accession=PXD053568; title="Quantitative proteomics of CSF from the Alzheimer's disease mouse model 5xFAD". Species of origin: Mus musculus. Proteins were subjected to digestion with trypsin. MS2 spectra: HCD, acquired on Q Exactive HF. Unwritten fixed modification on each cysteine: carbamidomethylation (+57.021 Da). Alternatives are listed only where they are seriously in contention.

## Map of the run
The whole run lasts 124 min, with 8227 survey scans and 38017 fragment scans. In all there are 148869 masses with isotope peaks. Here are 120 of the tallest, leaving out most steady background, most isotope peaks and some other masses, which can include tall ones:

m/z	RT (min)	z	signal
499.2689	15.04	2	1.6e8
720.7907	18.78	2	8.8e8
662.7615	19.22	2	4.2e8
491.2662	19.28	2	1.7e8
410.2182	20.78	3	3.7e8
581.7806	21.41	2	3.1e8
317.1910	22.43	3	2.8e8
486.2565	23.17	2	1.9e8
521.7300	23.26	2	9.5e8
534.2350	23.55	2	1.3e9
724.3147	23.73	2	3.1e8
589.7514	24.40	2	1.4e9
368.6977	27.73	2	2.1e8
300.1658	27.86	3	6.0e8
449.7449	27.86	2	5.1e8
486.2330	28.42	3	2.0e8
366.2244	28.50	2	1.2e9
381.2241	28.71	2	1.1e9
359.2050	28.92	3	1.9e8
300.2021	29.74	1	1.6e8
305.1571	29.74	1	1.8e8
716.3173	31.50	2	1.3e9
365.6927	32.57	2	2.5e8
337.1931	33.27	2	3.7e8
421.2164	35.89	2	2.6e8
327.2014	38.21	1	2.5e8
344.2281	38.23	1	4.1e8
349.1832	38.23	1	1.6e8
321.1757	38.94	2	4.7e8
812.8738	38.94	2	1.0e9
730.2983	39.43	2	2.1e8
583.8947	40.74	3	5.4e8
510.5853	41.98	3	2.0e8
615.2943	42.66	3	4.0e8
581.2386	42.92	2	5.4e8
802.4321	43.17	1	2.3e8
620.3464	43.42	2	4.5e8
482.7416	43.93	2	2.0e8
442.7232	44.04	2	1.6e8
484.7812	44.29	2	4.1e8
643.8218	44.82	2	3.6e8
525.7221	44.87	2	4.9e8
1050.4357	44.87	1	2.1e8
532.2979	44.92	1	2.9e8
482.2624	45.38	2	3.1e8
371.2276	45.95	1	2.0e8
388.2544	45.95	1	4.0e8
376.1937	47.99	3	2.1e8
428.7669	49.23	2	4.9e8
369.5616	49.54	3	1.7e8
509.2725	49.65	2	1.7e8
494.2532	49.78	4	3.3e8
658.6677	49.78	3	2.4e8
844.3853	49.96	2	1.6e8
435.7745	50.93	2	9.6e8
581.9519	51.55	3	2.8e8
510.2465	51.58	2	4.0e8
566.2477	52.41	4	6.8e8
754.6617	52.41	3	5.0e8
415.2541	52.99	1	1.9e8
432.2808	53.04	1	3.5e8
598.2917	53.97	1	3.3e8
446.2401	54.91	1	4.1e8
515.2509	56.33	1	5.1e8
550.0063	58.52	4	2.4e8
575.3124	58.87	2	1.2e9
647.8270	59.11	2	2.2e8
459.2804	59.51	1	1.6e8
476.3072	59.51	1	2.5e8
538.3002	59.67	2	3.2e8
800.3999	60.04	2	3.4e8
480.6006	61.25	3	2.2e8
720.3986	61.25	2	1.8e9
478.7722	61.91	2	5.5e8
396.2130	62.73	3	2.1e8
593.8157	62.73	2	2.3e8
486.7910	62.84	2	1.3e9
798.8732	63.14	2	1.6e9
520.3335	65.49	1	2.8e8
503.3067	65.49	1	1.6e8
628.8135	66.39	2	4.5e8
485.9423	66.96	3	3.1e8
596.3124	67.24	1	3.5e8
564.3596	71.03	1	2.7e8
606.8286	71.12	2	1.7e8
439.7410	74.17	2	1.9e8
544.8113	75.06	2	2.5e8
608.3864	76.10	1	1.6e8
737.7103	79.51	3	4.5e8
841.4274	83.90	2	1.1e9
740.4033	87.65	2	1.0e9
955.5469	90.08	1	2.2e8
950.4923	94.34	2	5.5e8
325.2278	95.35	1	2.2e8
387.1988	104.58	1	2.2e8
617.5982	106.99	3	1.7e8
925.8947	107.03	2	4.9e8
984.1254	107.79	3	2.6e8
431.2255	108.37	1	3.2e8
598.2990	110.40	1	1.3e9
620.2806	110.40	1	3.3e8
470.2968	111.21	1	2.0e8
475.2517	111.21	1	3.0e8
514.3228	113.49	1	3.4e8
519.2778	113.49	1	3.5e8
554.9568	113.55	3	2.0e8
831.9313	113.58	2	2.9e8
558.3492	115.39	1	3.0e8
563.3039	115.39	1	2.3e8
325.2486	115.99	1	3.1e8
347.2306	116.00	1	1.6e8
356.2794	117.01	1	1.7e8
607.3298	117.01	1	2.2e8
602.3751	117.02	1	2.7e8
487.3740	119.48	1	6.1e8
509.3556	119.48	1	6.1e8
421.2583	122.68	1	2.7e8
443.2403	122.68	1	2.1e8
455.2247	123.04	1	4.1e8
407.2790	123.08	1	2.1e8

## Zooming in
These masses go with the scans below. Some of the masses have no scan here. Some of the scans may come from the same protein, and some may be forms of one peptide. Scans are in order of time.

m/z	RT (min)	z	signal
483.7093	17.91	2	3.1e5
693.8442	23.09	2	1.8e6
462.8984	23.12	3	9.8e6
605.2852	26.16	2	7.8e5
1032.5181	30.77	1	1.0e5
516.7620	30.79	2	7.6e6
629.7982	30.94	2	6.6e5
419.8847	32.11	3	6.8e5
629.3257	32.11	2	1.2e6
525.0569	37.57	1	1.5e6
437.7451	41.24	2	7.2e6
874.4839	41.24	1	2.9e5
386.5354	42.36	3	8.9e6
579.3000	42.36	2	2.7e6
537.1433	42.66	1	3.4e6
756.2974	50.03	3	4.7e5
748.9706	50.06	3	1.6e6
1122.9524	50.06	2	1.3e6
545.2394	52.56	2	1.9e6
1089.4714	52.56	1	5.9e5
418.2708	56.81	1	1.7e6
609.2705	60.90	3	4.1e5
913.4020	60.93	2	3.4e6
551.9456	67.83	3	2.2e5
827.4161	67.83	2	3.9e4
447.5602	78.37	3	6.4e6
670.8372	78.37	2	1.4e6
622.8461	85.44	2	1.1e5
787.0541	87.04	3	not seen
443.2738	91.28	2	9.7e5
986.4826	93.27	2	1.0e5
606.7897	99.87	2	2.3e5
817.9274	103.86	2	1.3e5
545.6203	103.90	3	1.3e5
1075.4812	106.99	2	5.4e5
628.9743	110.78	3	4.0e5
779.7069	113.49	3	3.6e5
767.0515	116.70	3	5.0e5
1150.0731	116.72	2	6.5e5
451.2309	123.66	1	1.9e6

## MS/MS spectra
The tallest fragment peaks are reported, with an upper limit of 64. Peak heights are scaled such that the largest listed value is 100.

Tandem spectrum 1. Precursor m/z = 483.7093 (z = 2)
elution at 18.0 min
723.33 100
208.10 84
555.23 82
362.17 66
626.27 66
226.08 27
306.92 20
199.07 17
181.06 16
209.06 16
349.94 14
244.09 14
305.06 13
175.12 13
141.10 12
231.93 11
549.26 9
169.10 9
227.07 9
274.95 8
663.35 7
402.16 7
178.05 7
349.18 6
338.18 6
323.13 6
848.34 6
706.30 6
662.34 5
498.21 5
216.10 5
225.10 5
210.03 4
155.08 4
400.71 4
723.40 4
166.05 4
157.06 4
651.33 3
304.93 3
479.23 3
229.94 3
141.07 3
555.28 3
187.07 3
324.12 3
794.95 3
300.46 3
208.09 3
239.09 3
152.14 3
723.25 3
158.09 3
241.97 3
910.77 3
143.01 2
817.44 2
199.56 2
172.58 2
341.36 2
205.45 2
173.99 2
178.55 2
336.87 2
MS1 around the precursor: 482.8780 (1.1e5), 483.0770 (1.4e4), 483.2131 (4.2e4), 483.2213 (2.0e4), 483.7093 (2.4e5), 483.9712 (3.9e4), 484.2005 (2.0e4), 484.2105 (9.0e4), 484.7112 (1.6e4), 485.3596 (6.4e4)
Labelled peaks: y_6 at 723.33; y_4 at 555.23; y_6²⁺ at 362.17; y_5 at 626.27; b_2-H2O at 226.08; b_2 at 244.09; y_1 at 175.12; internal PA-CO at 141.10; internal PA at 169.10; b_2-NH3 at 227.07; y_2 at 338.18; b_3-H2O at 323.13; y_6-NH3 at 706.30; y_3 at 498.21; a_2 at 216.10; b_3-NH3 at 324.12; y_1-NH3 at 158.09
Rank 1: ENPAGCYR
Reliability: near certain
From: Afamin (Afm, O89020)

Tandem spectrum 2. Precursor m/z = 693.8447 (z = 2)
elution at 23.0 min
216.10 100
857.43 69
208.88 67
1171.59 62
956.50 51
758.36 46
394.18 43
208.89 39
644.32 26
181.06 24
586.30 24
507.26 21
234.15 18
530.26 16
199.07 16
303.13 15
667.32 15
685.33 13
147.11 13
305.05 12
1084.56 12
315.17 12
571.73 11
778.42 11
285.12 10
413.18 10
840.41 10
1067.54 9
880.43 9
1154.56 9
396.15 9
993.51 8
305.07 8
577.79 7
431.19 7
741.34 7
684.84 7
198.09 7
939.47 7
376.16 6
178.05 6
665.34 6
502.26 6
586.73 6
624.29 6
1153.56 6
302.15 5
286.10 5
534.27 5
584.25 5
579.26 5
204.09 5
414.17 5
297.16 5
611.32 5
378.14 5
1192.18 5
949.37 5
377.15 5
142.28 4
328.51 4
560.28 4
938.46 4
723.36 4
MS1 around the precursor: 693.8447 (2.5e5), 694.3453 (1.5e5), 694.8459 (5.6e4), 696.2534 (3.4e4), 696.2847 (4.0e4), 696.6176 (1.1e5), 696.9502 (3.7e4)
Labelled peaks: b_2 at 216.10; y_7 at 857.43; y_10 at 1171.59; y_8 at 956.50; y_6 at 758.36; y_3 at 394.18; y_5 at 644.32; y_10²⁺ at 586.30; y_4 at 507.26; y_2 at 234.15; b_5 at 530.26; b_2-NH3 at 199.07; b_3 at 303.13; precursor-NH3²⁺ at 685.33; y_1 at 147.11; y_9 at 1084.56; internal SQV at 315.17; b_3-H2O at 285.12; b_4-H2O at 413.18; y_7-NH3 at 840.41; y_9-NH3 at 1067.54; b_8 at 880.43; y_10-NH3 at 1154.56; b_9 at 993.51; b_4 at 431.19; y_6-NH3 at 741.34; precursor-H2O²⁺ at 684.84; b_2-H2O at 198.09; y_8-NH3 at 939.47; y_3-H2O at 376.16; a_5 at 502.26; b_3-NH3 at 286.10; y_9-NH3²⁺ at 534.27; b_4-NH3 at 414.17; internal SQV-H2O at 297.16; b_6-H2O at 611.32; y_3-NH3 at 377.15
Rank 1: SQSQVVNHICSK
Reliability: near certain
From: Afamin (Afm, O89020)

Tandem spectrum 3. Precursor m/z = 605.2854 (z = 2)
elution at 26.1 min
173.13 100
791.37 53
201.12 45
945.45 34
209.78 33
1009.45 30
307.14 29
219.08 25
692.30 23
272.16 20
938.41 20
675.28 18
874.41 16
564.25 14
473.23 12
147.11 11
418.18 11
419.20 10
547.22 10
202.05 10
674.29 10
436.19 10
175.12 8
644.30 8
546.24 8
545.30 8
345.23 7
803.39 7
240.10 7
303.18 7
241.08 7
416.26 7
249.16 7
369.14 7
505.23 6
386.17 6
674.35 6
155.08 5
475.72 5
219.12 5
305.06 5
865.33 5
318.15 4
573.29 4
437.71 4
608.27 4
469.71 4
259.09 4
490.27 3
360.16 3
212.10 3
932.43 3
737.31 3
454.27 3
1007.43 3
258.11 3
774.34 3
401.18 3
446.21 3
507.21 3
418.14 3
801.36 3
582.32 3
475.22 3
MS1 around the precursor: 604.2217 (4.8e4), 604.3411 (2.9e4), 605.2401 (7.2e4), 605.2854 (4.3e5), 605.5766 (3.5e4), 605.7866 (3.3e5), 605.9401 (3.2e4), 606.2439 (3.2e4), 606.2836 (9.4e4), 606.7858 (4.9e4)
Labelled peaks: a_2 at 173.13; y_6 at 791.37; b_2 at 201.12; y_8-CH4SO at 945.45; y_8 at 1009.45; y_2 at 307.14; internal AM[+15.9949] at 219.08; y_5 at 692.30; b_3 at 272.16; y_7 at 938.41; y_5-NH3 at 675.28; y_7-CH4SO at 874.41; y_4 at 564.25; y_8-CH4SO²⁺ at 473.23; y_1 at 147.11; y_3-H2O at 418.18; b_4 at 419.20; y_4-NH3 at 547.22; y_5-H2O at 674.29; y_3 at 436.19; y_4-H2O at 546.24; internal QE-H2O at 240.10; y_8²⁺ at 505.23; internal QQE at 386.17; internal AM[+15.9949]V at 318.15; precursor-CH4SO²⁺ at 573.29; y_7-CH4SO²⁺ at 437.71; y_7²⁺ at 469.71; b_5-CH4SO at 454.27; internal QE at 258.11; y_6-NH3 at 774.34; b_4-H2O at 401.18; internal AM[+15.9949]VQ at 446.21; internal QEC at 418.14; b_6-CH4SO at 582.32
Rank 1: SLAM[+15.9949]VQQECK
Reliability: near certain
From: Afamin (Afm, O89020)

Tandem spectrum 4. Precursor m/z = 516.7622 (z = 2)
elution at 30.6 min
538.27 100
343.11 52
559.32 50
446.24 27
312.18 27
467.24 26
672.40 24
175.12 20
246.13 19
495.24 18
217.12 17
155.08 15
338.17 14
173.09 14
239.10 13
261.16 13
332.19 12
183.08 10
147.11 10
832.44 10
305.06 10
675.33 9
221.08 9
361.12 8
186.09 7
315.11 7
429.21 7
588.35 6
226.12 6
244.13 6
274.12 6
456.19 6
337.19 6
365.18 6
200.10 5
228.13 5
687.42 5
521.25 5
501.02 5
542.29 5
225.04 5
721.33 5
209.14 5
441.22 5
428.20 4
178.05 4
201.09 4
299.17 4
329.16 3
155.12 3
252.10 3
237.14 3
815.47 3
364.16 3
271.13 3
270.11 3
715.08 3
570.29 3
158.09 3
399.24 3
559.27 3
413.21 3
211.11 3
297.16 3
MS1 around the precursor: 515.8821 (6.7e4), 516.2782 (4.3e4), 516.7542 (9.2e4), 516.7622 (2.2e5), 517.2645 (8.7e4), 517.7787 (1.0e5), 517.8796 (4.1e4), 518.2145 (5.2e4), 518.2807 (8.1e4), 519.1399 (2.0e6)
Labelled peaks: b_3-H2O at 343.11; y_5 at 559.32; y_4 at 446.24; y_6 at 672.40; a_2 at 173.09; y_2 at 261.16; y_3 at 332.19; b_2-H2O at 183.08; y_1 at 147.11; y_7 at 832.44; b_3 at 361.12; y_4-NH3 at 429.21; y_2-NH3 at 244.13; b_4-H2O at 456.19; y_5-NH3 at 542.29; b_2 at 201.09; internal INA at 299.17; internal INAN at 413.21
Rank 1: EACIINANK
Reliability: near certain
From: Afamin (Afm, O89020)

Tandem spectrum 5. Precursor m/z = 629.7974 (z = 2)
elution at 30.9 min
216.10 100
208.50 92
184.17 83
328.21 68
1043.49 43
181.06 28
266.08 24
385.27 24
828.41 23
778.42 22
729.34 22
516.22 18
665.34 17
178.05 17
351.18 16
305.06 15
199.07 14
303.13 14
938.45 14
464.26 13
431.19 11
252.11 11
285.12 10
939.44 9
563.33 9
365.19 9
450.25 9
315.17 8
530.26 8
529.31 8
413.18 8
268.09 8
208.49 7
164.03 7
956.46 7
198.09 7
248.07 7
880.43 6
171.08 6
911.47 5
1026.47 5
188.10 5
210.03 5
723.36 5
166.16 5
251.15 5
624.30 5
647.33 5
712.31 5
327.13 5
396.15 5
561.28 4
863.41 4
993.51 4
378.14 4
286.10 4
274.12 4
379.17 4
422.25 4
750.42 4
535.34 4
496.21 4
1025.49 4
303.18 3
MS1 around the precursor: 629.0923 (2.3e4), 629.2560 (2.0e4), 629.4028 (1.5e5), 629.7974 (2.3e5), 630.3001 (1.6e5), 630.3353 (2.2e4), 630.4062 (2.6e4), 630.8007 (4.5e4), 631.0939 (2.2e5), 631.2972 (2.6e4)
Relative to scan 2, this peptide measures about 128.09 Da lighter. Recurring here: that scan's b_2, b_3, b_4, b_5, b_8 and b_9. Shifted by that mass: scan 2's y_3 to 266.08 (y_2 here), y_4 to 379.17 (y_3 here), y_5 to 516.22 (y_4 here), y_7 to 729.34 (y_6 here), y_8 to 828.41 (y_7 here).
Labelled peaks: b_2 at 216.10; y_9 at 1043.49; y_2 at 266.08; y_7 at 828.41; y_6 at 729.34; y_4 at 516.22; internal VNH at 351.18; b_2-NH3 at 199.07; b_3 at 303.13; y_8-H2O at 938.45; internal VNHI at 464.26; b_4 at 431.19; internal NH at 252.11; b_3-H2O at 285.12; y_8-NH3 at 939.44; internal NHI at 365.19; internal VVNH at 450.25; internal SQV at 315.17; b_5 at 530.26; b_4-H2O at 413.18; y_8 at 956.46; b_2-H2O at 198.09; y_2-H2O at 248.07; b_8 at 880.43; y_9-NH3 at 1026.47; a_2 at 188.10; internal HI at 251.15; y_6-NH3 at 712.31; b_8-NH3 at 863.41; b_9 at 993.51; b_3-NH3 at 286.10; internal IC at 274.12; y_3 at 379.17; y_9-H2O at 1025.49
Rank 1: SQSQVVNHICS
Reliability: near certain
From: Afamin (Afm, O89020)

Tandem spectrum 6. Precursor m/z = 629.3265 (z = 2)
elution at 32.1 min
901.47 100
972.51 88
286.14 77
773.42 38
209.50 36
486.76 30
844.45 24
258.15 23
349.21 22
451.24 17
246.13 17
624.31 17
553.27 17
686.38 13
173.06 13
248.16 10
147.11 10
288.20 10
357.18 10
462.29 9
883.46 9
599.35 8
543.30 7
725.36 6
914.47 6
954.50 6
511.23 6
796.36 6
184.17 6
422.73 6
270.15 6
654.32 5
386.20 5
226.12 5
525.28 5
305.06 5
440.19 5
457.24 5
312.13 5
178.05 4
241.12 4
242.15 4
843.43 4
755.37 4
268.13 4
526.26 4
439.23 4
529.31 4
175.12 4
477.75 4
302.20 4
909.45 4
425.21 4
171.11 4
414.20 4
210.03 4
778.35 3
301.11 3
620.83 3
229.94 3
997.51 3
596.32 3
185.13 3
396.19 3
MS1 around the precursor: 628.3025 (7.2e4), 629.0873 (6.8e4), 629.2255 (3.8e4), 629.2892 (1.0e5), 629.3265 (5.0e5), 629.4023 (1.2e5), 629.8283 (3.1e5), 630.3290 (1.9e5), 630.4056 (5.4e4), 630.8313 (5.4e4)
Labelled peaks: y_9 at 901.47; y_10 at 972.51; b_3 at 286.14; y_7 at 773.42; y_10²⁺ at 486.76; y_8 at 844.45; a_3 at 258.15; y_3 at 349.21; y_9²⁺ at 451.24; y_6 at 686.38; b_2 at 173.06; y_2 at 248.16; y_1 at 147.11; b_4 at 357.18; y_4 at 462.29; y_9-H2O at 883.46; y_5 at 599.35; y_11²⁺ at 543.30; y_10-H2O at 954.50; b_9 at 796.36; y_8²⁺ at 422.73; a_5 at 386.20; internal SSH at 312.13; internal GLA at 242.15; b_3-H2O at 268.13; internal SHIT at 439.23; y_10-H2O²⁺ at 477.75; b_10 at 909.45; internal SSHI at 425.21; internal GL at 171.11; b_5 at 414.20; b_9-H2O at 778.35; internal LA at 185.13; b_5-H2O at 396.19
Rank 1: DGLAGASSHITTK
Reliability: near certain
From: GDNF family receptor alpha-1 (Gfra1, P97785)

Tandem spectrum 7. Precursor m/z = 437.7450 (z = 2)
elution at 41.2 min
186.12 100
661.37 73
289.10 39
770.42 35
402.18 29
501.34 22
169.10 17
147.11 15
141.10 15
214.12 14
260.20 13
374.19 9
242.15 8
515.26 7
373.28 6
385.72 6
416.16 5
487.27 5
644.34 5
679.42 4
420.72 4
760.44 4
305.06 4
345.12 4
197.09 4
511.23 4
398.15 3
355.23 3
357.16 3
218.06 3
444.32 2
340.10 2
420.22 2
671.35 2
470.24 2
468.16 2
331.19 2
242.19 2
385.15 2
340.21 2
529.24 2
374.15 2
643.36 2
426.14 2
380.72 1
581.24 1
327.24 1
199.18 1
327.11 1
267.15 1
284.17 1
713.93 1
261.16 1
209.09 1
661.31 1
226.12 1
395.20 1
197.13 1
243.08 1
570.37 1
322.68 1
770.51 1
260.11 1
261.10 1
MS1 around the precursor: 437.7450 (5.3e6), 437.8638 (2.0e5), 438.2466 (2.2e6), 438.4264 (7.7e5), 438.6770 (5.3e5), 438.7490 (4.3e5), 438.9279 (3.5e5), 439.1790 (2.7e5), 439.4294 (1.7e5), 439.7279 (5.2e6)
Labelled peaks: a_2 at 186.12; y_6 at 661.37; internal CGA at 289.10; internal CGAL at 402.18; y_5 at 501.34; y_1 at 147.11; b_2 at 214.12; y_2 at 260.20; internal GAL at 242.15; y_3 at 373.28; y_6-NH3 at 644.34; y_7 at 760.44; b_2-NH3 at 197.09; internal GALI at 355.23; internal CG at 218.06; y_4 at 444.32; y_6²⁺ at 331.19; y_2-H2O at 242.19; b_3 at 374.15; y_7²⁺ at 380.72; y_6-NH3²⁺ at 322.68; internal VC at 260.11
Rank 1: NVCGALIK
Reliability: near certain
From: Afamin (Afm, O89020)

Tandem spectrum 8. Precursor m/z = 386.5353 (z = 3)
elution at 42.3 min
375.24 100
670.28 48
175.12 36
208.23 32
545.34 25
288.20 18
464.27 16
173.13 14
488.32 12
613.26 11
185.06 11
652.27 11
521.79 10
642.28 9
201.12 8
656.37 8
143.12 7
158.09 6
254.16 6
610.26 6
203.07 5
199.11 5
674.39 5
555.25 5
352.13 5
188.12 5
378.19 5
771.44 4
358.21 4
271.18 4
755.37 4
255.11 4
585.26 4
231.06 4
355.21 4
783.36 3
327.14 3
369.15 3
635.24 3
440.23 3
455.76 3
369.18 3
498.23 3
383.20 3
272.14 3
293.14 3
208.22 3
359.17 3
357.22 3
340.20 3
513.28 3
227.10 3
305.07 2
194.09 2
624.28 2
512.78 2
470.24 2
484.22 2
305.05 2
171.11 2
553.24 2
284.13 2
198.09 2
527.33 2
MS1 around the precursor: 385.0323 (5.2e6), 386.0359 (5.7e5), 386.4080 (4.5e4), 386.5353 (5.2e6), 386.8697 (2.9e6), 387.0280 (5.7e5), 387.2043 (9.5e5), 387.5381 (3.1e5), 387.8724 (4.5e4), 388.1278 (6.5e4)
Labelled peaks: y_3 at 375.24; b_6 at 670.28; y_1 at 175.12; y_5 at 545.34; y_2 at 288.20; y_8²⁺ at 464.27; internal LS-CO at 173.13; y_4 at 488.32; b_5 at 613.26; b_6-H2O at 652.27; y_9²⁺ at 521.79; a_6 at 642.28; internal LS at 201.12; y_6-H2O at 656.37; internal GL-CO at 143.12; y_1-NH3 at 158.09; internal RP at 254.16; a_2 at 203.07; internal PE-CO at 199.11; y_6 at 674.39; y_3²⁺ at 188.12; y_7 at 771.44; y_3-NH3 at 358.21; y_2-NH3 at 271.18; a_7 at 755.37; a_5 at 585.26; b_2 at 231.06; b_7 at 783.36; b_3-H2O at 369.15; internal RPEG at 440.23; y_8-NH3²⁺ at 455.76; internal DRPE at 498.23; internal RPE at 383.20; internal DR at 272.14; a_3 at 359.17; y_3-H2O at 357.22; internal PE at 227.10; b_3²⁺ at 194.09; y_9-H2O²⁺ at 512.78; b_4 at 484.22; internal GL at 171.11; internal PEG at 284.13; y_5-H2O at 527.33
Rank 1: DDRPEGLSLR
Reliability: near certain
From: Afamin (Afm, O89020)

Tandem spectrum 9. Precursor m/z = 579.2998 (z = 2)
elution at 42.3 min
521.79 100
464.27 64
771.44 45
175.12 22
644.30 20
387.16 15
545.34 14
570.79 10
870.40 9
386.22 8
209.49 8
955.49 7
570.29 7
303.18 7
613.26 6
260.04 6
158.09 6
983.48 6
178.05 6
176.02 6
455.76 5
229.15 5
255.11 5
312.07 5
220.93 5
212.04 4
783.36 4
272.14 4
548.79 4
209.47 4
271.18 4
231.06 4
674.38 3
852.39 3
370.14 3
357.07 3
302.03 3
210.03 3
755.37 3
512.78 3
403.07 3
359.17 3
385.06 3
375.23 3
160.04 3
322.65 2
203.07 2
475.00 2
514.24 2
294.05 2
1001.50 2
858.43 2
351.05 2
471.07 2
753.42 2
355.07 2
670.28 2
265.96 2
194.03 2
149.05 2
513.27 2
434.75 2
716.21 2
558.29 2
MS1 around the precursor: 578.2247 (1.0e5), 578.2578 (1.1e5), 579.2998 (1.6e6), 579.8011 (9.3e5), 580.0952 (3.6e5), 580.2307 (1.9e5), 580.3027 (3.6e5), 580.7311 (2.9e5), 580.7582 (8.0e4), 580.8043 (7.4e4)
The same neutral mass as scan 8, at another charge and at about the same time. The peaks in common include scan 8's b_7, y_1, y_3, y_5, y_6, y_7, y_8²⁺ and y_9²⁺.
Labelled peaks: y_9²⁺ at 521.79; y_8²⁺ at 464.27; y_7 at 771.44; y_1 at 175.12; b_3 at 387.16; y_5 at 545.34; precursor-NH3²⁺ at 570.79; b_8 at 870.40; y_7²⁺ at 386.22; a_9 at 955.49; precursor-H2O²⁺ at 570.29; b_5 at 613.26; y_1-NH3 at 158.09; b_9 at 983.48; y_8-NH3²⁺ at 455.76; b_7 at 783.36; internal DR at 272.14; y_2-NH3 at 271.18; b_2 at 231.06; y_6 at 674.38; b_8-H2O at 852.39; b_3-NH3 at 370.14; a_7 at 755.37; y_9-H2O²⁺ at 512.78; a_3 at 359.17; y_3 at 375.23; a_2 at 203.07; y_7-H2O at 753.42; b_6 at 670.28; y_9-NH3²⁺ at 513.27
Rank 1: DDRPEGLSLR
Reliability: near certain
From: Afamin (Afm, O89020)

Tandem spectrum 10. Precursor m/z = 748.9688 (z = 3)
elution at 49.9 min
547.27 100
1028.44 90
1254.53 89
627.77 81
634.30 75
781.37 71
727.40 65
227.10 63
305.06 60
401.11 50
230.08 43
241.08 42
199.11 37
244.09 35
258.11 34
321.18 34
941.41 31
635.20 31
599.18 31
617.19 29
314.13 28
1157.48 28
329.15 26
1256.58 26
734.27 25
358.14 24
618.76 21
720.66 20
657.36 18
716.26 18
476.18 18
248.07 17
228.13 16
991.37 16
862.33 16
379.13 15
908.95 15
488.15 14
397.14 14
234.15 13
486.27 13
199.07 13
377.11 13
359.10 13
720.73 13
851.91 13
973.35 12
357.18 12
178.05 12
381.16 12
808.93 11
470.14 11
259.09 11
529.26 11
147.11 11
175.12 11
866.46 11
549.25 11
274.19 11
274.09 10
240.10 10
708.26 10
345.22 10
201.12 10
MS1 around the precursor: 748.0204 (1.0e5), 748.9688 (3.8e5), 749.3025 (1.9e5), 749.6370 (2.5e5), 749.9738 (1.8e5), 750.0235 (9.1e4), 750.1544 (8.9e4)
Labelled peaks: y_5 at 547.27; y_9 at 1028.44; y_11 at 1254.53; y_11²⁺ at 627.77; y_6 at 634.30; y_7 at 781.37; internal EP at 227.10; b_3-H2O at 401.11; b_2-H2O at 241.08; internal EP-CO at 199.11; internal QE at 258.11; y_3 at 321.18; y_8 at 941.41; b_5 at 635.20; b_5-H2O at 617.19; internal PES at 314.13; y_10 at 1157.48; b_6 at 734.27; y_11-H2O²⁺ at 618.76; b_6-H2O at 716.26; internal CSEV at 476.18; internal CS at 248.07; internal VQ at 228.13; b_8 at 991.37; b_7 at 862.33; b_4-H2O at 488.15; y_2 at 234.15; internal ECS at 377.11; internal ECS-H2O at 359.10; b_8-H2O at 973.35; internal EVQ at 357.18; b_2 at 259.09; y_5-H2O at 529.26; y_1 at 147.11; internal QE-H2O at 240.10; internal PESCFS at 708.26
Rank 1: EECSEVQEPESCFSPESSK
Reliability: near certain
From: Afamin (Afm, O89020)

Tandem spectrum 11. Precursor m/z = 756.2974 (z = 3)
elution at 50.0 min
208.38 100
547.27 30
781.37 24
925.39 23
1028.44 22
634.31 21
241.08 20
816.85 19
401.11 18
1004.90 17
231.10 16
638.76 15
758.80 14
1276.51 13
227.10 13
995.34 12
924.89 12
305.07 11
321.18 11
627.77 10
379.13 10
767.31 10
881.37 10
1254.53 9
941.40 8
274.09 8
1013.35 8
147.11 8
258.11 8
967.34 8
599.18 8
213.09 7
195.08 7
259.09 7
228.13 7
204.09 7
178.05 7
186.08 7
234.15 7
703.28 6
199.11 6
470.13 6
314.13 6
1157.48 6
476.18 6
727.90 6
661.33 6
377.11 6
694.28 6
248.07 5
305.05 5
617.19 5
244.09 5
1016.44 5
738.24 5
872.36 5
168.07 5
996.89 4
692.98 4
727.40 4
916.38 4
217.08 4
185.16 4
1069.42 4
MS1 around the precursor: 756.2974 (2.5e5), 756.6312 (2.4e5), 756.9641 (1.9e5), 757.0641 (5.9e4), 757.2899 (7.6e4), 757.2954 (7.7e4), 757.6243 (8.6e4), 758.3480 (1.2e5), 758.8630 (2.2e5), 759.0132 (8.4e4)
Against scan 10, the neutral mass is about 21.99 Da heavier. Shared peaks include that scan's y_5, y_6, y_7, y_8, y_9, y_10, y_11 and y_11²⁺. Moved by the same mass: that scan's b_8 to 1013.35.
Labelled peaks: y_5 at 547.27; y_7 at 781.37; y_16²⁺ 13C at 925.39; y_9 at 1028.44; y_6 at 634.31; b_2-H2O at 241.08; y_14²⁺ at 816.85; b_3-H2O at 401.11; y_17²⁺ at 1004.90; a_2 at 231.10; y_13-NH3²⁺ at 758.80; internal PE at 227.10; b_8-H2O at 995.34; y_16²⁺ at 924.89; y_3 at 321.18; y_11²⁺ at 627.77; y_13²⁺ at 767.31; y_15²⁺ at 881.37; y_11 at 1254.53; y_8 at 941.40; b_8 at 1013.35; y_1 at 147.11; b_2 at 259.09; internal VQ at 228.13; y_2 at 234.15; y_12²⁺ at 703.28; internal PE-CO at 199.11; internal PES at 314.13; y_10 at 1157.48; internal CSEV at 476.18; internal ECS at 377.11; y_12-H2O²⁺ at 694.28; internal CS at 248.07; b_5-H2O at 617.19; y_15-H2O²⁺ at 872.36; internal SE at 217.08; y_18²⁺ at 1069.42
Rank 1: EECSEVQEPESCFSPESSK with a sodium ion in place of a proton (+21.982 Da) (unlocalised)
Reliability: very likely
From: Afamin (Afm, O89020)

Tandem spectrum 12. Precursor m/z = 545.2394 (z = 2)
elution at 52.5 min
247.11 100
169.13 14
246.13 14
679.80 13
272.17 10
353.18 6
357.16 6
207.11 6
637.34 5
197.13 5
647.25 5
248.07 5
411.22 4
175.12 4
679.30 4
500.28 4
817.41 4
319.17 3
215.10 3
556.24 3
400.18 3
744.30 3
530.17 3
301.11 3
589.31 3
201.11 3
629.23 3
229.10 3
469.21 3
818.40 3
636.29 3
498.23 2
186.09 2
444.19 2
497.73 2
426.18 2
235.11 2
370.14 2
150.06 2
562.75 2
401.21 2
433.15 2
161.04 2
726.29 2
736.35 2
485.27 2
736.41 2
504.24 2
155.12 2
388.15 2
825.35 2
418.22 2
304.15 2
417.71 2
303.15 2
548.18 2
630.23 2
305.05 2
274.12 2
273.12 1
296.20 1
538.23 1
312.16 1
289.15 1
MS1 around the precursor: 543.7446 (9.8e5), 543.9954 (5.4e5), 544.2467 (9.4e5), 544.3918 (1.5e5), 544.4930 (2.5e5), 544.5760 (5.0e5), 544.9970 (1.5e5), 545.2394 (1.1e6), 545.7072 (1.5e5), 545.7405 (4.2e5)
Labelled peaks: y_2 at 247.11; internal PV-CO at 169.13; internal CPV at 357.16; internal PV at 197.13; b_6 at 647.25; internal SC at 248.07; b_2 at 215.10; b_4 at 400.18; b_7 at 744.30; internal DGQ at 301.11; b_6-H2O at 629.23; y_2-H2O at 229.10; b_5-H2O at 469.21; internal GQ at 186.09; internal SCPV at 444.19; y_1 at 150.06; internal GQSC at 433.15; b_7-H2O at 726.29; internal DGQS at 388.15; b_8-H2O at 825.35; b_6-NH3 at 630.23; internal GQS at 273.12
Rank 1: VDGQSCPVPM
Reliability: near certain
From: Antithrombin-III (Serpinc1, P32261)

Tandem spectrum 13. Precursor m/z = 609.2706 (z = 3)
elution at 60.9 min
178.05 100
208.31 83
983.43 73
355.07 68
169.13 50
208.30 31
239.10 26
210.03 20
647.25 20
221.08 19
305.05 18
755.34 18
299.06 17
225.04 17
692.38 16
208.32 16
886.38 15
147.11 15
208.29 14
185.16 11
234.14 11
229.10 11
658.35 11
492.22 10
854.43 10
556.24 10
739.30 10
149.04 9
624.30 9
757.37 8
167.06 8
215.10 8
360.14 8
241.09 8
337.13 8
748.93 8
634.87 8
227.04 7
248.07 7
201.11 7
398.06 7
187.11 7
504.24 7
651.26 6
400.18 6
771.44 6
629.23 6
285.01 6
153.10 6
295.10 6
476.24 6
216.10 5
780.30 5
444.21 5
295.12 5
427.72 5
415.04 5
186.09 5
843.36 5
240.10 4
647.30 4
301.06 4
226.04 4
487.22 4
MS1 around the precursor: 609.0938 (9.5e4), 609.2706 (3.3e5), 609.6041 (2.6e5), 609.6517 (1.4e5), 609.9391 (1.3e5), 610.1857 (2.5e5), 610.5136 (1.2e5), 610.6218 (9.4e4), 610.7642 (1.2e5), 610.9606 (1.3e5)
Compared with scan 12, the neutral mass is about 736.33 Da heavier. The peaks in common include that scan's b_2, b_4 and b_6. Moved by the same mass: that scan's y_1 to 886.38 (y_7 here), y_2 to 983.43 (y_8 here).
Labelled peaks: y_8 at 983.43; b_6 at 647.25; y_6 at 755.34; y_7 at 886.38; y_1 at 147.11; y_8²⁺ at 492.22; y_5 at 624.30; b_2 at 215.10; internal PMM at 360.14; a_2 at 187.11; internal PMMYQ at 651.26; b_4 at 400.18; b_6-H2O at 629.23; internal PMMYQE at 780.30; y_4-NH3 at 444.21; b_8 at 843.36; b_5 at 487.22
Rank 1: VDGQSCPVPMMYQEGK
Reliability: near certain
From: Antithrombin-III (Serpinc1, P32261)

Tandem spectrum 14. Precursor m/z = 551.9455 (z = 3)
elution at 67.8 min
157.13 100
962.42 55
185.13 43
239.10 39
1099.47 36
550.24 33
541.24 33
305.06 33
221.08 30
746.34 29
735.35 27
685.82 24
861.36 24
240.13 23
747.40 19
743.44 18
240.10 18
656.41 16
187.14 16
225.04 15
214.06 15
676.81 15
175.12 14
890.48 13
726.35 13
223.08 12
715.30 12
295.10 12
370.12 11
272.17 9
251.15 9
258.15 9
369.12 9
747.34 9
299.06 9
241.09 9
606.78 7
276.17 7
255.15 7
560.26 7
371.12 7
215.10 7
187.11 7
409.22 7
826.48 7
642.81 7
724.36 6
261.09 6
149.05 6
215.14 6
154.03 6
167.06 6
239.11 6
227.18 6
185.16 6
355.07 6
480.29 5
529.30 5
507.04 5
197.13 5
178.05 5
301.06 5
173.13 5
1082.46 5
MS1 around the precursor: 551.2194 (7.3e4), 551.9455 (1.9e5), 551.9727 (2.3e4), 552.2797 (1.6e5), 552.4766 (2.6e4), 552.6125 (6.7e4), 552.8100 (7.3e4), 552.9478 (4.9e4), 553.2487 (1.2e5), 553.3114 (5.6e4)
Labelled peaks: a_2 at 157.13; y_7 at 962.42; b_2 at 185.13; y_8 at 1099.47; y_8²⁺ at 550.24; y_8-H2O²⁺ at 541.24; y_5 at 746.34; y_12²⁺ at 735.35; y_11²⁺ at 685.82; y_6 at 861.36; internal VSA-H2O at 240.13; y_11-H2O²⁺ at 676.81; y_1 at 175.12; b_9-H2O at 890.48; y_12-H2O²⁺ at 726.35; y_2 at 272.17; internal LH at 251.15; internal VSA at 258.15; y_9²⁺ at 606.78; y_2-NH3 at 255.15; y_4 at 560.26; internal VS at 187.11; internal SALH at 409.22; internal HT at 239.11
Rank 1: ALVSALHTDWCQPR
Reliability: near certain
From: Afamin (Afm, O89020)

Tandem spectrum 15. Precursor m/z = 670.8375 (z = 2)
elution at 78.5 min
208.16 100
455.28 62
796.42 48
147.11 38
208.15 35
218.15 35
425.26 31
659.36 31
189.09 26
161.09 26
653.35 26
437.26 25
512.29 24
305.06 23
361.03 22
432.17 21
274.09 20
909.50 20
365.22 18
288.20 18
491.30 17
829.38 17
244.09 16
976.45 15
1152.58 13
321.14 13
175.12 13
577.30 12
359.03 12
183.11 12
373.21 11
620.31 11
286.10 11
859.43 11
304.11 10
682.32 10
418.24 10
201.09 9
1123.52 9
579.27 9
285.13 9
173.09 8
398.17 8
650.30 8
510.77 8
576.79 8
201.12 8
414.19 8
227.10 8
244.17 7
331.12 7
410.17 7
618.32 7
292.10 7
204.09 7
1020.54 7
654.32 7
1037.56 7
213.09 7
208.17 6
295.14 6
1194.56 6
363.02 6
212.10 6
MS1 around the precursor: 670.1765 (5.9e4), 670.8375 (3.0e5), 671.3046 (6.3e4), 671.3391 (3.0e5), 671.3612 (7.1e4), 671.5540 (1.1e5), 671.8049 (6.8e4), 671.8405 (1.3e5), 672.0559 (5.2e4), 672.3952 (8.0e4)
Labelled peaks: y_6 at 796.42; y_1 at 147.11; y_2 at 218.15; y_5 at 659.36; b_2 at 189.09; a_2 at 161.09; y_4 at 512.29; b_4 at 432.17; y_7 at 909.50; y_3 at 365.22; b_7 at 829.38; internal DQ at 244.09; b_8 at 976.45; y_9 at 1152.58; y_10²⁺ at 620.31; b_3-H2O at 286.10; b_3 at 304.11; b_6 at 682.32; b_9 at 1123.52; internal HFFF at 579.27; internal HF at 285.13; y_8-NH3²⁺ at 510.77; y_9²⁺ at 576.79; y_2-NH3 at 201.12; internal SDQ at 331.12; y_8-NH3 at 1020.54; a_6 at 654.32; y_8 at 1037.56; internal FF at 295.14; b_10 at 1194.56
Rank 1: TSDQIHFFFAK
Reliability: near certain
From: Antithrombin-III (Serpinc1, P32261)

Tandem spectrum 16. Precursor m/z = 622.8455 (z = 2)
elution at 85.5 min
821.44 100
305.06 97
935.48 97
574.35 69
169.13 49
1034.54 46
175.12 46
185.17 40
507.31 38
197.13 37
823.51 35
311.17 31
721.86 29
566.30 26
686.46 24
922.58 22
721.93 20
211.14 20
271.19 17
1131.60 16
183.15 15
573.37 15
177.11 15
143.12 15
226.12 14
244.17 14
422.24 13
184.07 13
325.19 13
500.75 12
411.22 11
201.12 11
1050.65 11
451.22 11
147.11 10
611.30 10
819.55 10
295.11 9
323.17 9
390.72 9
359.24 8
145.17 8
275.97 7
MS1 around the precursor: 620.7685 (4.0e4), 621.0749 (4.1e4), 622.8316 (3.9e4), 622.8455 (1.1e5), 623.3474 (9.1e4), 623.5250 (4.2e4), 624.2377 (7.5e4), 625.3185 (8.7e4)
Labelled peaks: y_6 at 821.44; y_7 at 935.48; y_8 at 1034.54; y_1 at 175.12; internal PVN at 311.17; y_9²⁺ at 566.30; b_2 at 211.14; y_9 at 1131.60; a_2 at 183.15; internal NPL at 325.19; y_6²⁺ at 411.22; y_4 at 611.30
Rank 1: IPVNPLCIYR
Reliability: near certain
From: Antithrombin-III (Serpinc1, P32261)

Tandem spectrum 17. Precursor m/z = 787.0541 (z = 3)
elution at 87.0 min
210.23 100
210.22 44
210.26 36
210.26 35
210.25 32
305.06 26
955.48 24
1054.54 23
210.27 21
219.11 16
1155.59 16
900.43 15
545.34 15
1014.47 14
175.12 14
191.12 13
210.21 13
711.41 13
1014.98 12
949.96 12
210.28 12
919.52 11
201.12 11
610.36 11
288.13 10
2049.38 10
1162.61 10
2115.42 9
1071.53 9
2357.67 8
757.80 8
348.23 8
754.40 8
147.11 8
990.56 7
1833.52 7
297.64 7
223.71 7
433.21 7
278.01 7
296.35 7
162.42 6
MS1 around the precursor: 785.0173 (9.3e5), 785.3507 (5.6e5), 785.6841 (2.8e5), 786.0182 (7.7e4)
Labelled peaks: b_2 at 219.11; y_18²⁺ at 900.43; y_5 at 545.34; y_20²⁺ at 1014.47; y_1 at 175.12; a_2 at 191.12; y_19²⁺ at 949.96; y_9 at 919.52; y_10 at 990.56
Rank 1: AFLEVNEEGSEAAASTSVVITGR, carrying a sodium ion in place of a proton (+21.982 Da) at an undetermined site
Reliability: toss-up
From: Antithrombin-III (Serpinc1, P32261), if the peptide is right

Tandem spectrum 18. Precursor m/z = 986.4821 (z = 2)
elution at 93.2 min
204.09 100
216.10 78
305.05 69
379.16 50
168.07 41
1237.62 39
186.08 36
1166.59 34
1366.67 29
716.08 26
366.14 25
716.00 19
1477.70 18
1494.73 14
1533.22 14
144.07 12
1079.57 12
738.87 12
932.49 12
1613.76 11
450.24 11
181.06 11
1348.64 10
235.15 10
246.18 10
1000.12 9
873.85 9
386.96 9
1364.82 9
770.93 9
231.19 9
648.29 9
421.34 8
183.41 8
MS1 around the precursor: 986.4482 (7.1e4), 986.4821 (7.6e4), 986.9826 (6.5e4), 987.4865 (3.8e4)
Labelled peaks: b_2 at 216.10; b_3 at 379.16; y_11 at 1237.62; y_10 at 1166.59; y_12 at 1366.67; y_13-NH3 at 1477.70; y_13 at 1494.73; y_9 at 1079.57; y_13-H2O²⁺ at 738.87; y_8 at 932.49; y_2 at 246.18
Rank 1: SQYVQEASFDEVETLVK
Reliability: near certain
From: Afamin (Afm, O89020)

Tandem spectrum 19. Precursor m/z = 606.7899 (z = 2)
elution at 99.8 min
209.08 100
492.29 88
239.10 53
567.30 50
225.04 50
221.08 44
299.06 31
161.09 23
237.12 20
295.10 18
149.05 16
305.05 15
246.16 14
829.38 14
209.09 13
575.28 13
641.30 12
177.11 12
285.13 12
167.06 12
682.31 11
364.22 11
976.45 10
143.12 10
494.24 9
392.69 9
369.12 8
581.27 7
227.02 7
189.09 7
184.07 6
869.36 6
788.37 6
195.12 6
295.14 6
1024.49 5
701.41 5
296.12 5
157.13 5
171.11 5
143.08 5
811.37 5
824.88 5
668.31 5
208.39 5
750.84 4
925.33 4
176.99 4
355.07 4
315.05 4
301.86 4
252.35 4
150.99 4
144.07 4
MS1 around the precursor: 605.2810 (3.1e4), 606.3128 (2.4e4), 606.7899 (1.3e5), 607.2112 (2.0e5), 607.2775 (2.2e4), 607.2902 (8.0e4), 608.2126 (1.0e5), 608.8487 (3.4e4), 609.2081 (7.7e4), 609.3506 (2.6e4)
Against scan 15, the neutral mass is about 128.10 Da lighter. The peaks in common include that scan's b_2, b_6, b_7 and b_8. Shifted by that mass: scan 15's y_3 to 237.12 (y_2 here), y_6 to 668.31 (y_5 here), y_9 to 1024.49 (y_8 here).
Labelled peaks: a_2 at 161.09; y_2 at 237.12; b_7 at 829.38; b_6 at 682.31; b_8 at 976.45; b_2 at 189.09; y_8 at 1024.49; b_7-H2O at 811.37; y_5 at 668.31
Rank 1: TSDQIHFFFA
Reliability: likely
From: Antithrombin-III (Serpinc1, P32261), if the peptide is right

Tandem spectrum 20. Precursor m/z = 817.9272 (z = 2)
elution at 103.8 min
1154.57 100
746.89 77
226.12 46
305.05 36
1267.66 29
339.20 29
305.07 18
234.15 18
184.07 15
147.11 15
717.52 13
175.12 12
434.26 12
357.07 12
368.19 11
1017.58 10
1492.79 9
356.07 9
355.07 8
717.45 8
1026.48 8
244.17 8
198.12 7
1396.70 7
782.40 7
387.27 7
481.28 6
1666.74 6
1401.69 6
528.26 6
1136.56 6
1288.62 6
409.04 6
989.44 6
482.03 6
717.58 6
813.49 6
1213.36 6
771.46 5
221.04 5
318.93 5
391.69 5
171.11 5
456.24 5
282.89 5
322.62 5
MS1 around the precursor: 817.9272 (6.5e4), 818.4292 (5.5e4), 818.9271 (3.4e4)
Labelled peaks: y_10 at 1154.57; y_13²⁺ at 746.89; internal PQ at 226.12; y_11 at 1267.66; internal PQL at 339.20; y_2 at 234.15; y_1 at 147.11; y_4 at 434.26; b_4 at 368.19; internal PQ-CO at 198.12; y_14²⁺ at 782.40; b_5 at 481.28; y_10-H2O at 1136.56; b_12 at 1288.62; b_9 at 989.44
Rank 1: AAPQLPMEELVSLSK with a sodium ion in place of a proton (+21.982 Da) (unlocalised)
Reliability: very likely
From: Afamin (Afm, O89020)

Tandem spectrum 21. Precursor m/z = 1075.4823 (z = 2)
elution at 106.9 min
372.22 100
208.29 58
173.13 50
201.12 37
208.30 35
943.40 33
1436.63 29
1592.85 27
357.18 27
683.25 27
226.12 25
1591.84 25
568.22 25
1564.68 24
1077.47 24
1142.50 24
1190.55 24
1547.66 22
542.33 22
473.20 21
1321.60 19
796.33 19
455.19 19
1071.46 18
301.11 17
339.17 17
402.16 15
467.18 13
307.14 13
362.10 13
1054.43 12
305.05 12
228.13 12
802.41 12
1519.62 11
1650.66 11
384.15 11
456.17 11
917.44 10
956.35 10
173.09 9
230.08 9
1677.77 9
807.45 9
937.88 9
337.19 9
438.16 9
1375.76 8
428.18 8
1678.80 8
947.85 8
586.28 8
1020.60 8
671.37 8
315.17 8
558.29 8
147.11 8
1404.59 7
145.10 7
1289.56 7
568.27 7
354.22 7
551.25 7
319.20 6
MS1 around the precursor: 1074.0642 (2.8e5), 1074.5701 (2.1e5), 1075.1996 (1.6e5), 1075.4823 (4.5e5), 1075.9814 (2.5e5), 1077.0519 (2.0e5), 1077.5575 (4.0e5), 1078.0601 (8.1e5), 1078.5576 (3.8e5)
Labelled peaks: y_3 at 372.22; y_12 at 1436.63; internal IQD at 357.18; internal PQ at 226.12; y_13 at 1564.68; y_9 at 1077.47; y_10 at 1190.55; y_13-NH3 at 1547.66; y_5 at 542.33; b_5 at 473.20; y_11 at 1321.60; b_5-H2O at 455.19; internal AND at 301.11; b_4 at 402.16; y_7 at 802.41; b_4-H2O at 384.15; b_5-NH3 at 456.17; y_8 at 917.44; b_2 at 173.09; internal ND at 230.08; y_14 at 1677.77; b_6 at 586.28; y_6 at 671.37; a_6 at 558.29; y_1 at 147.11; a_2 at 145.10; b_6-H2O at 568.27; y_3-H2O at 354.22
Rank 1: TANDAIQDMLCDMEGLPQK
Reliability: near certain
From: Afamin (Afm, O89020)

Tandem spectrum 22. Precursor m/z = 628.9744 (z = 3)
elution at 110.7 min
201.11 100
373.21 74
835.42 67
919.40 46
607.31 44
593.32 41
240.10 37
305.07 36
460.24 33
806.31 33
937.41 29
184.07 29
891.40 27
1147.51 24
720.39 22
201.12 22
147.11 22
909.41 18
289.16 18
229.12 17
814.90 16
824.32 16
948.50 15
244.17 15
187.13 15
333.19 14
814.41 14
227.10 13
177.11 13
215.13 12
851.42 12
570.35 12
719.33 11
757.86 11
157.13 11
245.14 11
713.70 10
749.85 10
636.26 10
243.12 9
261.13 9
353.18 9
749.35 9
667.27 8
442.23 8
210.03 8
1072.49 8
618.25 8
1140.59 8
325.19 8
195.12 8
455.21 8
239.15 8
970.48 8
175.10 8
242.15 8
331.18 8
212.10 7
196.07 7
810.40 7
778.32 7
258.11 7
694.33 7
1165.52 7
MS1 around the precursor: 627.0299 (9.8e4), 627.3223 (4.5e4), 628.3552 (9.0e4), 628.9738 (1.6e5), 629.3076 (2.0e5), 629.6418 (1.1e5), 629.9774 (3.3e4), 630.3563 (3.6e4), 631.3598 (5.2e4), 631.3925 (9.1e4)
Labelled peaks: y_3 at 373.21; y_7 at 835.42; b_8-H2O at 919.40; y_5 at 607.31; b_2-H2O at 240.10; y_4 at 460.24; b_7-H2O at 806.31; b_8 at 937.41; b_10-H2O at 1147.51; y_6 at 720.39; internal ID-CO at 201.12; y_1 at 147.11; a_8 at 909.41; internal ID at 229.12; y_14²⁺ 13C at 814.90; b_7 at 824.32; y_8 at 948.50; y_14²⁺ at 814.41; internal PE at 227.10; y_13²⁺ at 757.86; y_13-NH3²⁺ 13C at 749.85; b_5 at 636.26; b_3-H2O at 353.18; y_13-NH3²⁺ at 749.35; y_4-H2O at 442.23; b_5-H2O at 618.25; internal QL at 242.15; b_2 at 258.11; b_10 at 1165.52
Rank 1: EQLQDMGLIDLFSPEK with a sodium ion in place of a proton (+21.982 Da); the site is not settled
Reliability: very likely
From: Antithrombin-III (Serpinc1, P32261)

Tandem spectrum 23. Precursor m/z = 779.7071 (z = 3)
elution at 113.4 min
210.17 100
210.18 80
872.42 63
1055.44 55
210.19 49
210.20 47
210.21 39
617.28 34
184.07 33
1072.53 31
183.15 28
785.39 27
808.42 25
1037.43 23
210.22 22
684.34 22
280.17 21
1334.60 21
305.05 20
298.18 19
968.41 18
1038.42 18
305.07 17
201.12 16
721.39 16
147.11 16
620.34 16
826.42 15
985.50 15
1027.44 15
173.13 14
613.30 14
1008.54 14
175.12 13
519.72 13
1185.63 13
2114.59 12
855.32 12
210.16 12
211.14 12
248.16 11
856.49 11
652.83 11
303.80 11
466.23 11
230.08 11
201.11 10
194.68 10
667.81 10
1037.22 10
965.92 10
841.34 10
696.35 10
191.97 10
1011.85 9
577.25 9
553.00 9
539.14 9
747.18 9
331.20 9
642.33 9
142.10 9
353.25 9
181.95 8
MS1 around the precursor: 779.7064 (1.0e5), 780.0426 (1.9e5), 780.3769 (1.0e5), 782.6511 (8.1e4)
Labelled peaks: y_8 at 872.42; b_9 at 1055.44; y_10 at 1072.53; y_7 at 785.39; y_8-CH4SO at 808.42; b_9-H2O at 1037.43; y_6 at 684.34; internal LSP-H2O at 280.17; b_12-H2O at 1334.60; internal LSP at 298.18; b_8 at 968.41; b_9-NH3 at 1038.42; y_7-CH4SO at 721.39; y_1 at 147.11; y_6-CH4SO at 620.34; y_9 at 985.50; a_9 at 1027.44; y_5 at 613.30; y_10-CH4SO at 1008.54; y_11 at 1185.63; b_7 at 855.32; y_2 at 248.16; y_4 at 466.23; b_2 at 230.08; y_3-CH4SO at 331.20
Rank 1: NDNDNIFLSPLSISTAFAM[+15.9949]TK, carrying a sodium ion in place of a proton (+21.982 Da) at an undetermined site
Reliability: very likely
From: Antithrombin-III (Serpinc1, P32261)

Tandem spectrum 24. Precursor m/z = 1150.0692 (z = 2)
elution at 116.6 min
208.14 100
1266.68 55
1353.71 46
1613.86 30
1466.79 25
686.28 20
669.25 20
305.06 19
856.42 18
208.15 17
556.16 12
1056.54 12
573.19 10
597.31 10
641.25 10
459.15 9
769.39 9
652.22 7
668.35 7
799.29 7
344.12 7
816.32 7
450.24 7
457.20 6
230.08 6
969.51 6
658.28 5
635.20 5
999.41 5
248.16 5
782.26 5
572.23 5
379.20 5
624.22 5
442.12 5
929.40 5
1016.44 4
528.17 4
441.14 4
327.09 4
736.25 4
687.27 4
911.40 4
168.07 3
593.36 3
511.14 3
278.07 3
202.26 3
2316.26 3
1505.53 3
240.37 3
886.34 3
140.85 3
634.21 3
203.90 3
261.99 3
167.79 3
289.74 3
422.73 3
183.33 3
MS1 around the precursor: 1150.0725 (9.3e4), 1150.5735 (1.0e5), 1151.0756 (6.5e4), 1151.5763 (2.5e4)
Labelled peaks: y_12 at 1266.68; y_13 at 1353.71; y_15 at 1613.86; y_14 at 1466.79; b_6 at 686.28; b_6-NH3 at 669.25; y_8 at 856.42; b_5-NH3 at 556.16; y_10 at 1056.54; b_5 at 573.19; y_5 at 597.31; b_4 at 459.15; y_7 at 769.39; y_6 at 668.35; b_3 at 344.12; b_7-NH3 at 816.32; y_4 at 450.24; internal NDNI at 457.20; b_2 at 230.08; y_9 at 969.51; a_6 at 658.28; y_2 at 248.16; y_3 at 379.20; b_4-NH3 at 442.12; b_8-NH3 at 929.40; b_9-NH3 at 1016.44; b_4-H2O at 441.14; b_3-NH3 at 327.09
Rank 1: NDNDNIFLSPLSISTAFAMTK
Reliability: near certain
From: Antithrombin-III (Serpinc1, P32261)

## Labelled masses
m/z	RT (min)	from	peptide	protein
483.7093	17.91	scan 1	ENPAGCYR	Afm
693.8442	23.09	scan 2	SQSQVVNHICSK	Afm
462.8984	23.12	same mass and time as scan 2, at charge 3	SQSQVVNHICSK	Afm
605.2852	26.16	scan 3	SLAM[+15.9949]VQQECK	Afm
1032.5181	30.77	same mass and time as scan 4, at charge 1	EACIINANK	Afm
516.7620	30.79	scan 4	EACIINANK	Afm
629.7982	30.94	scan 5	SQSQVVNHICS	Afm
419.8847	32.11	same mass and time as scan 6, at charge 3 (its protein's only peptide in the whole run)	DGLAGASSHITTK	Gfra1 (rests on one peptide)
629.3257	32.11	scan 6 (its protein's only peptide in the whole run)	DGLAGASSHITTK	Gfra1 (rests on one peptide)
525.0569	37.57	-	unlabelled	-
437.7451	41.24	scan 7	NVCGALIK	Afm
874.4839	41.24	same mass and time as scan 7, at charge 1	NVCGALIK	Afm
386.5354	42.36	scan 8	DDRPEGLSLR	Afm
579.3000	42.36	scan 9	DDRPEGLSLR	Afm
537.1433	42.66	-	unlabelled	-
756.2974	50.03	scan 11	EECSEVQEPESCFSPESSK with a sodium ion in place of a proton (+21.982 Da); the site is not settled	Afm
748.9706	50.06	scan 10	EECSEVQEPESCFSPESSK	Afm
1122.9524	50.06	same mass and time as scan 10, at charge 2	EECSEVQEPESCFSPESSK	Afm
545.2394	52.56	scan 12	VDGQSCPVPM	Serpinc1
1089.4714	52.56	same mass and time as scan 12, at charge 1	VDGQSCPVPM	Serpinc1
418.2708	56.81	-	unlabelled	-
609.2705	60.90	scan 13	VDGQSCPVPMMYQEGK	Serpinc1
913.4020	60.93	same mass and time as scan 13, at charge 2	VDGQSCPVPMMYQEGK	Serpinc1
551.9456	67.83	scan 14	ALVSALHTDWCQPR	Afm
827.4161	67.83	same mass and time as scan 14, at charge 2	ALVSALHTDWCQPR	Afm
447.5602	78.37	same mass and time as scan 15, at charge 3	TSDQIHFFFAK	Serpinc1
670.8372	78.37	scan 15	TSDQIHFFFAK	Serpinc1
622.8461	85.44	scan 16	IPVNPLCIYR	Serpinc1
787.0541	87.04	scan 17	AFLEVNEEGSEAAASTSVVITGR plus a sodium ion in place of a proton (+21.982 Da), site not determined (only a guess)	Serpinc1, if the peptide is right
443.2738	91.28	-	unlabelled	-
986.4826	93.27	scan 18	SQYVQEASFDEVETLVK	Afm
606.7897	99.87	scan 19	TSDQIHFFFA (uncertain)	Serpinc1, if the peptide is right
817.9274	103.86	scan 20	AAPQLPMEELVSLSK + a sodium ion in place of a proton (+21.982 Da) (site open)	Afm
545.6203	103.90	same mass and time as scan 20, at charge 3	AAPQLPMEELVSLSK with a sodium ion in place of a proton (+21.982 Da) (unlocalised)	Afm
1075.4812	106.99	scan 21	TANDAIQDMLCDMEGLPQK	Afm
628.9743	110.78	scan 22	EQLQDMGLIDLFSPEK, carrying a sodium ion in place of a proton (+21.982 Da) at an undetermined site	Serpinc1
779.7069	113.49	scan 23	NDNDNIFLSPLSISTAFAM[+15.9949]TK with a sodium ion in place of a proton (+21.982 Da); the site is not settled	Serpinc1
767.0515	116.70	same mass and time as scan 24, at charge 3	NDNDNIFLSPLSISTAFAMTK	Serpinc1
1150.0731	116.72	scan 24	NDNDNIFLSPLSISTAFAMTK	Serpinc1
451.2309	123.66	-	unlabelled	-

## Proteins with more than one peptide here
- Scans 1, 2, 3, 4, 5, 7, 8, 9, 10, 11, 14, 18, 20 and 21: 12 peptides of Afamin (Afm, O89020). These scans cover residues 52-68, 89-107, 222-229, 280-291, 311-329, 388-395, 408-417, 438-452, 526-539 and 578-596 of its 608 residues.
- Scans 12, 13, 15, 16, 22, 23 and 24: 6 peptides of Antithrombin-III (Serpinc1, P32261). These scans cover residues 48-57, 104-124, 148-158, 275-290 and 366-381 of its 465 residues. Scans 17 and 19 may belong here too.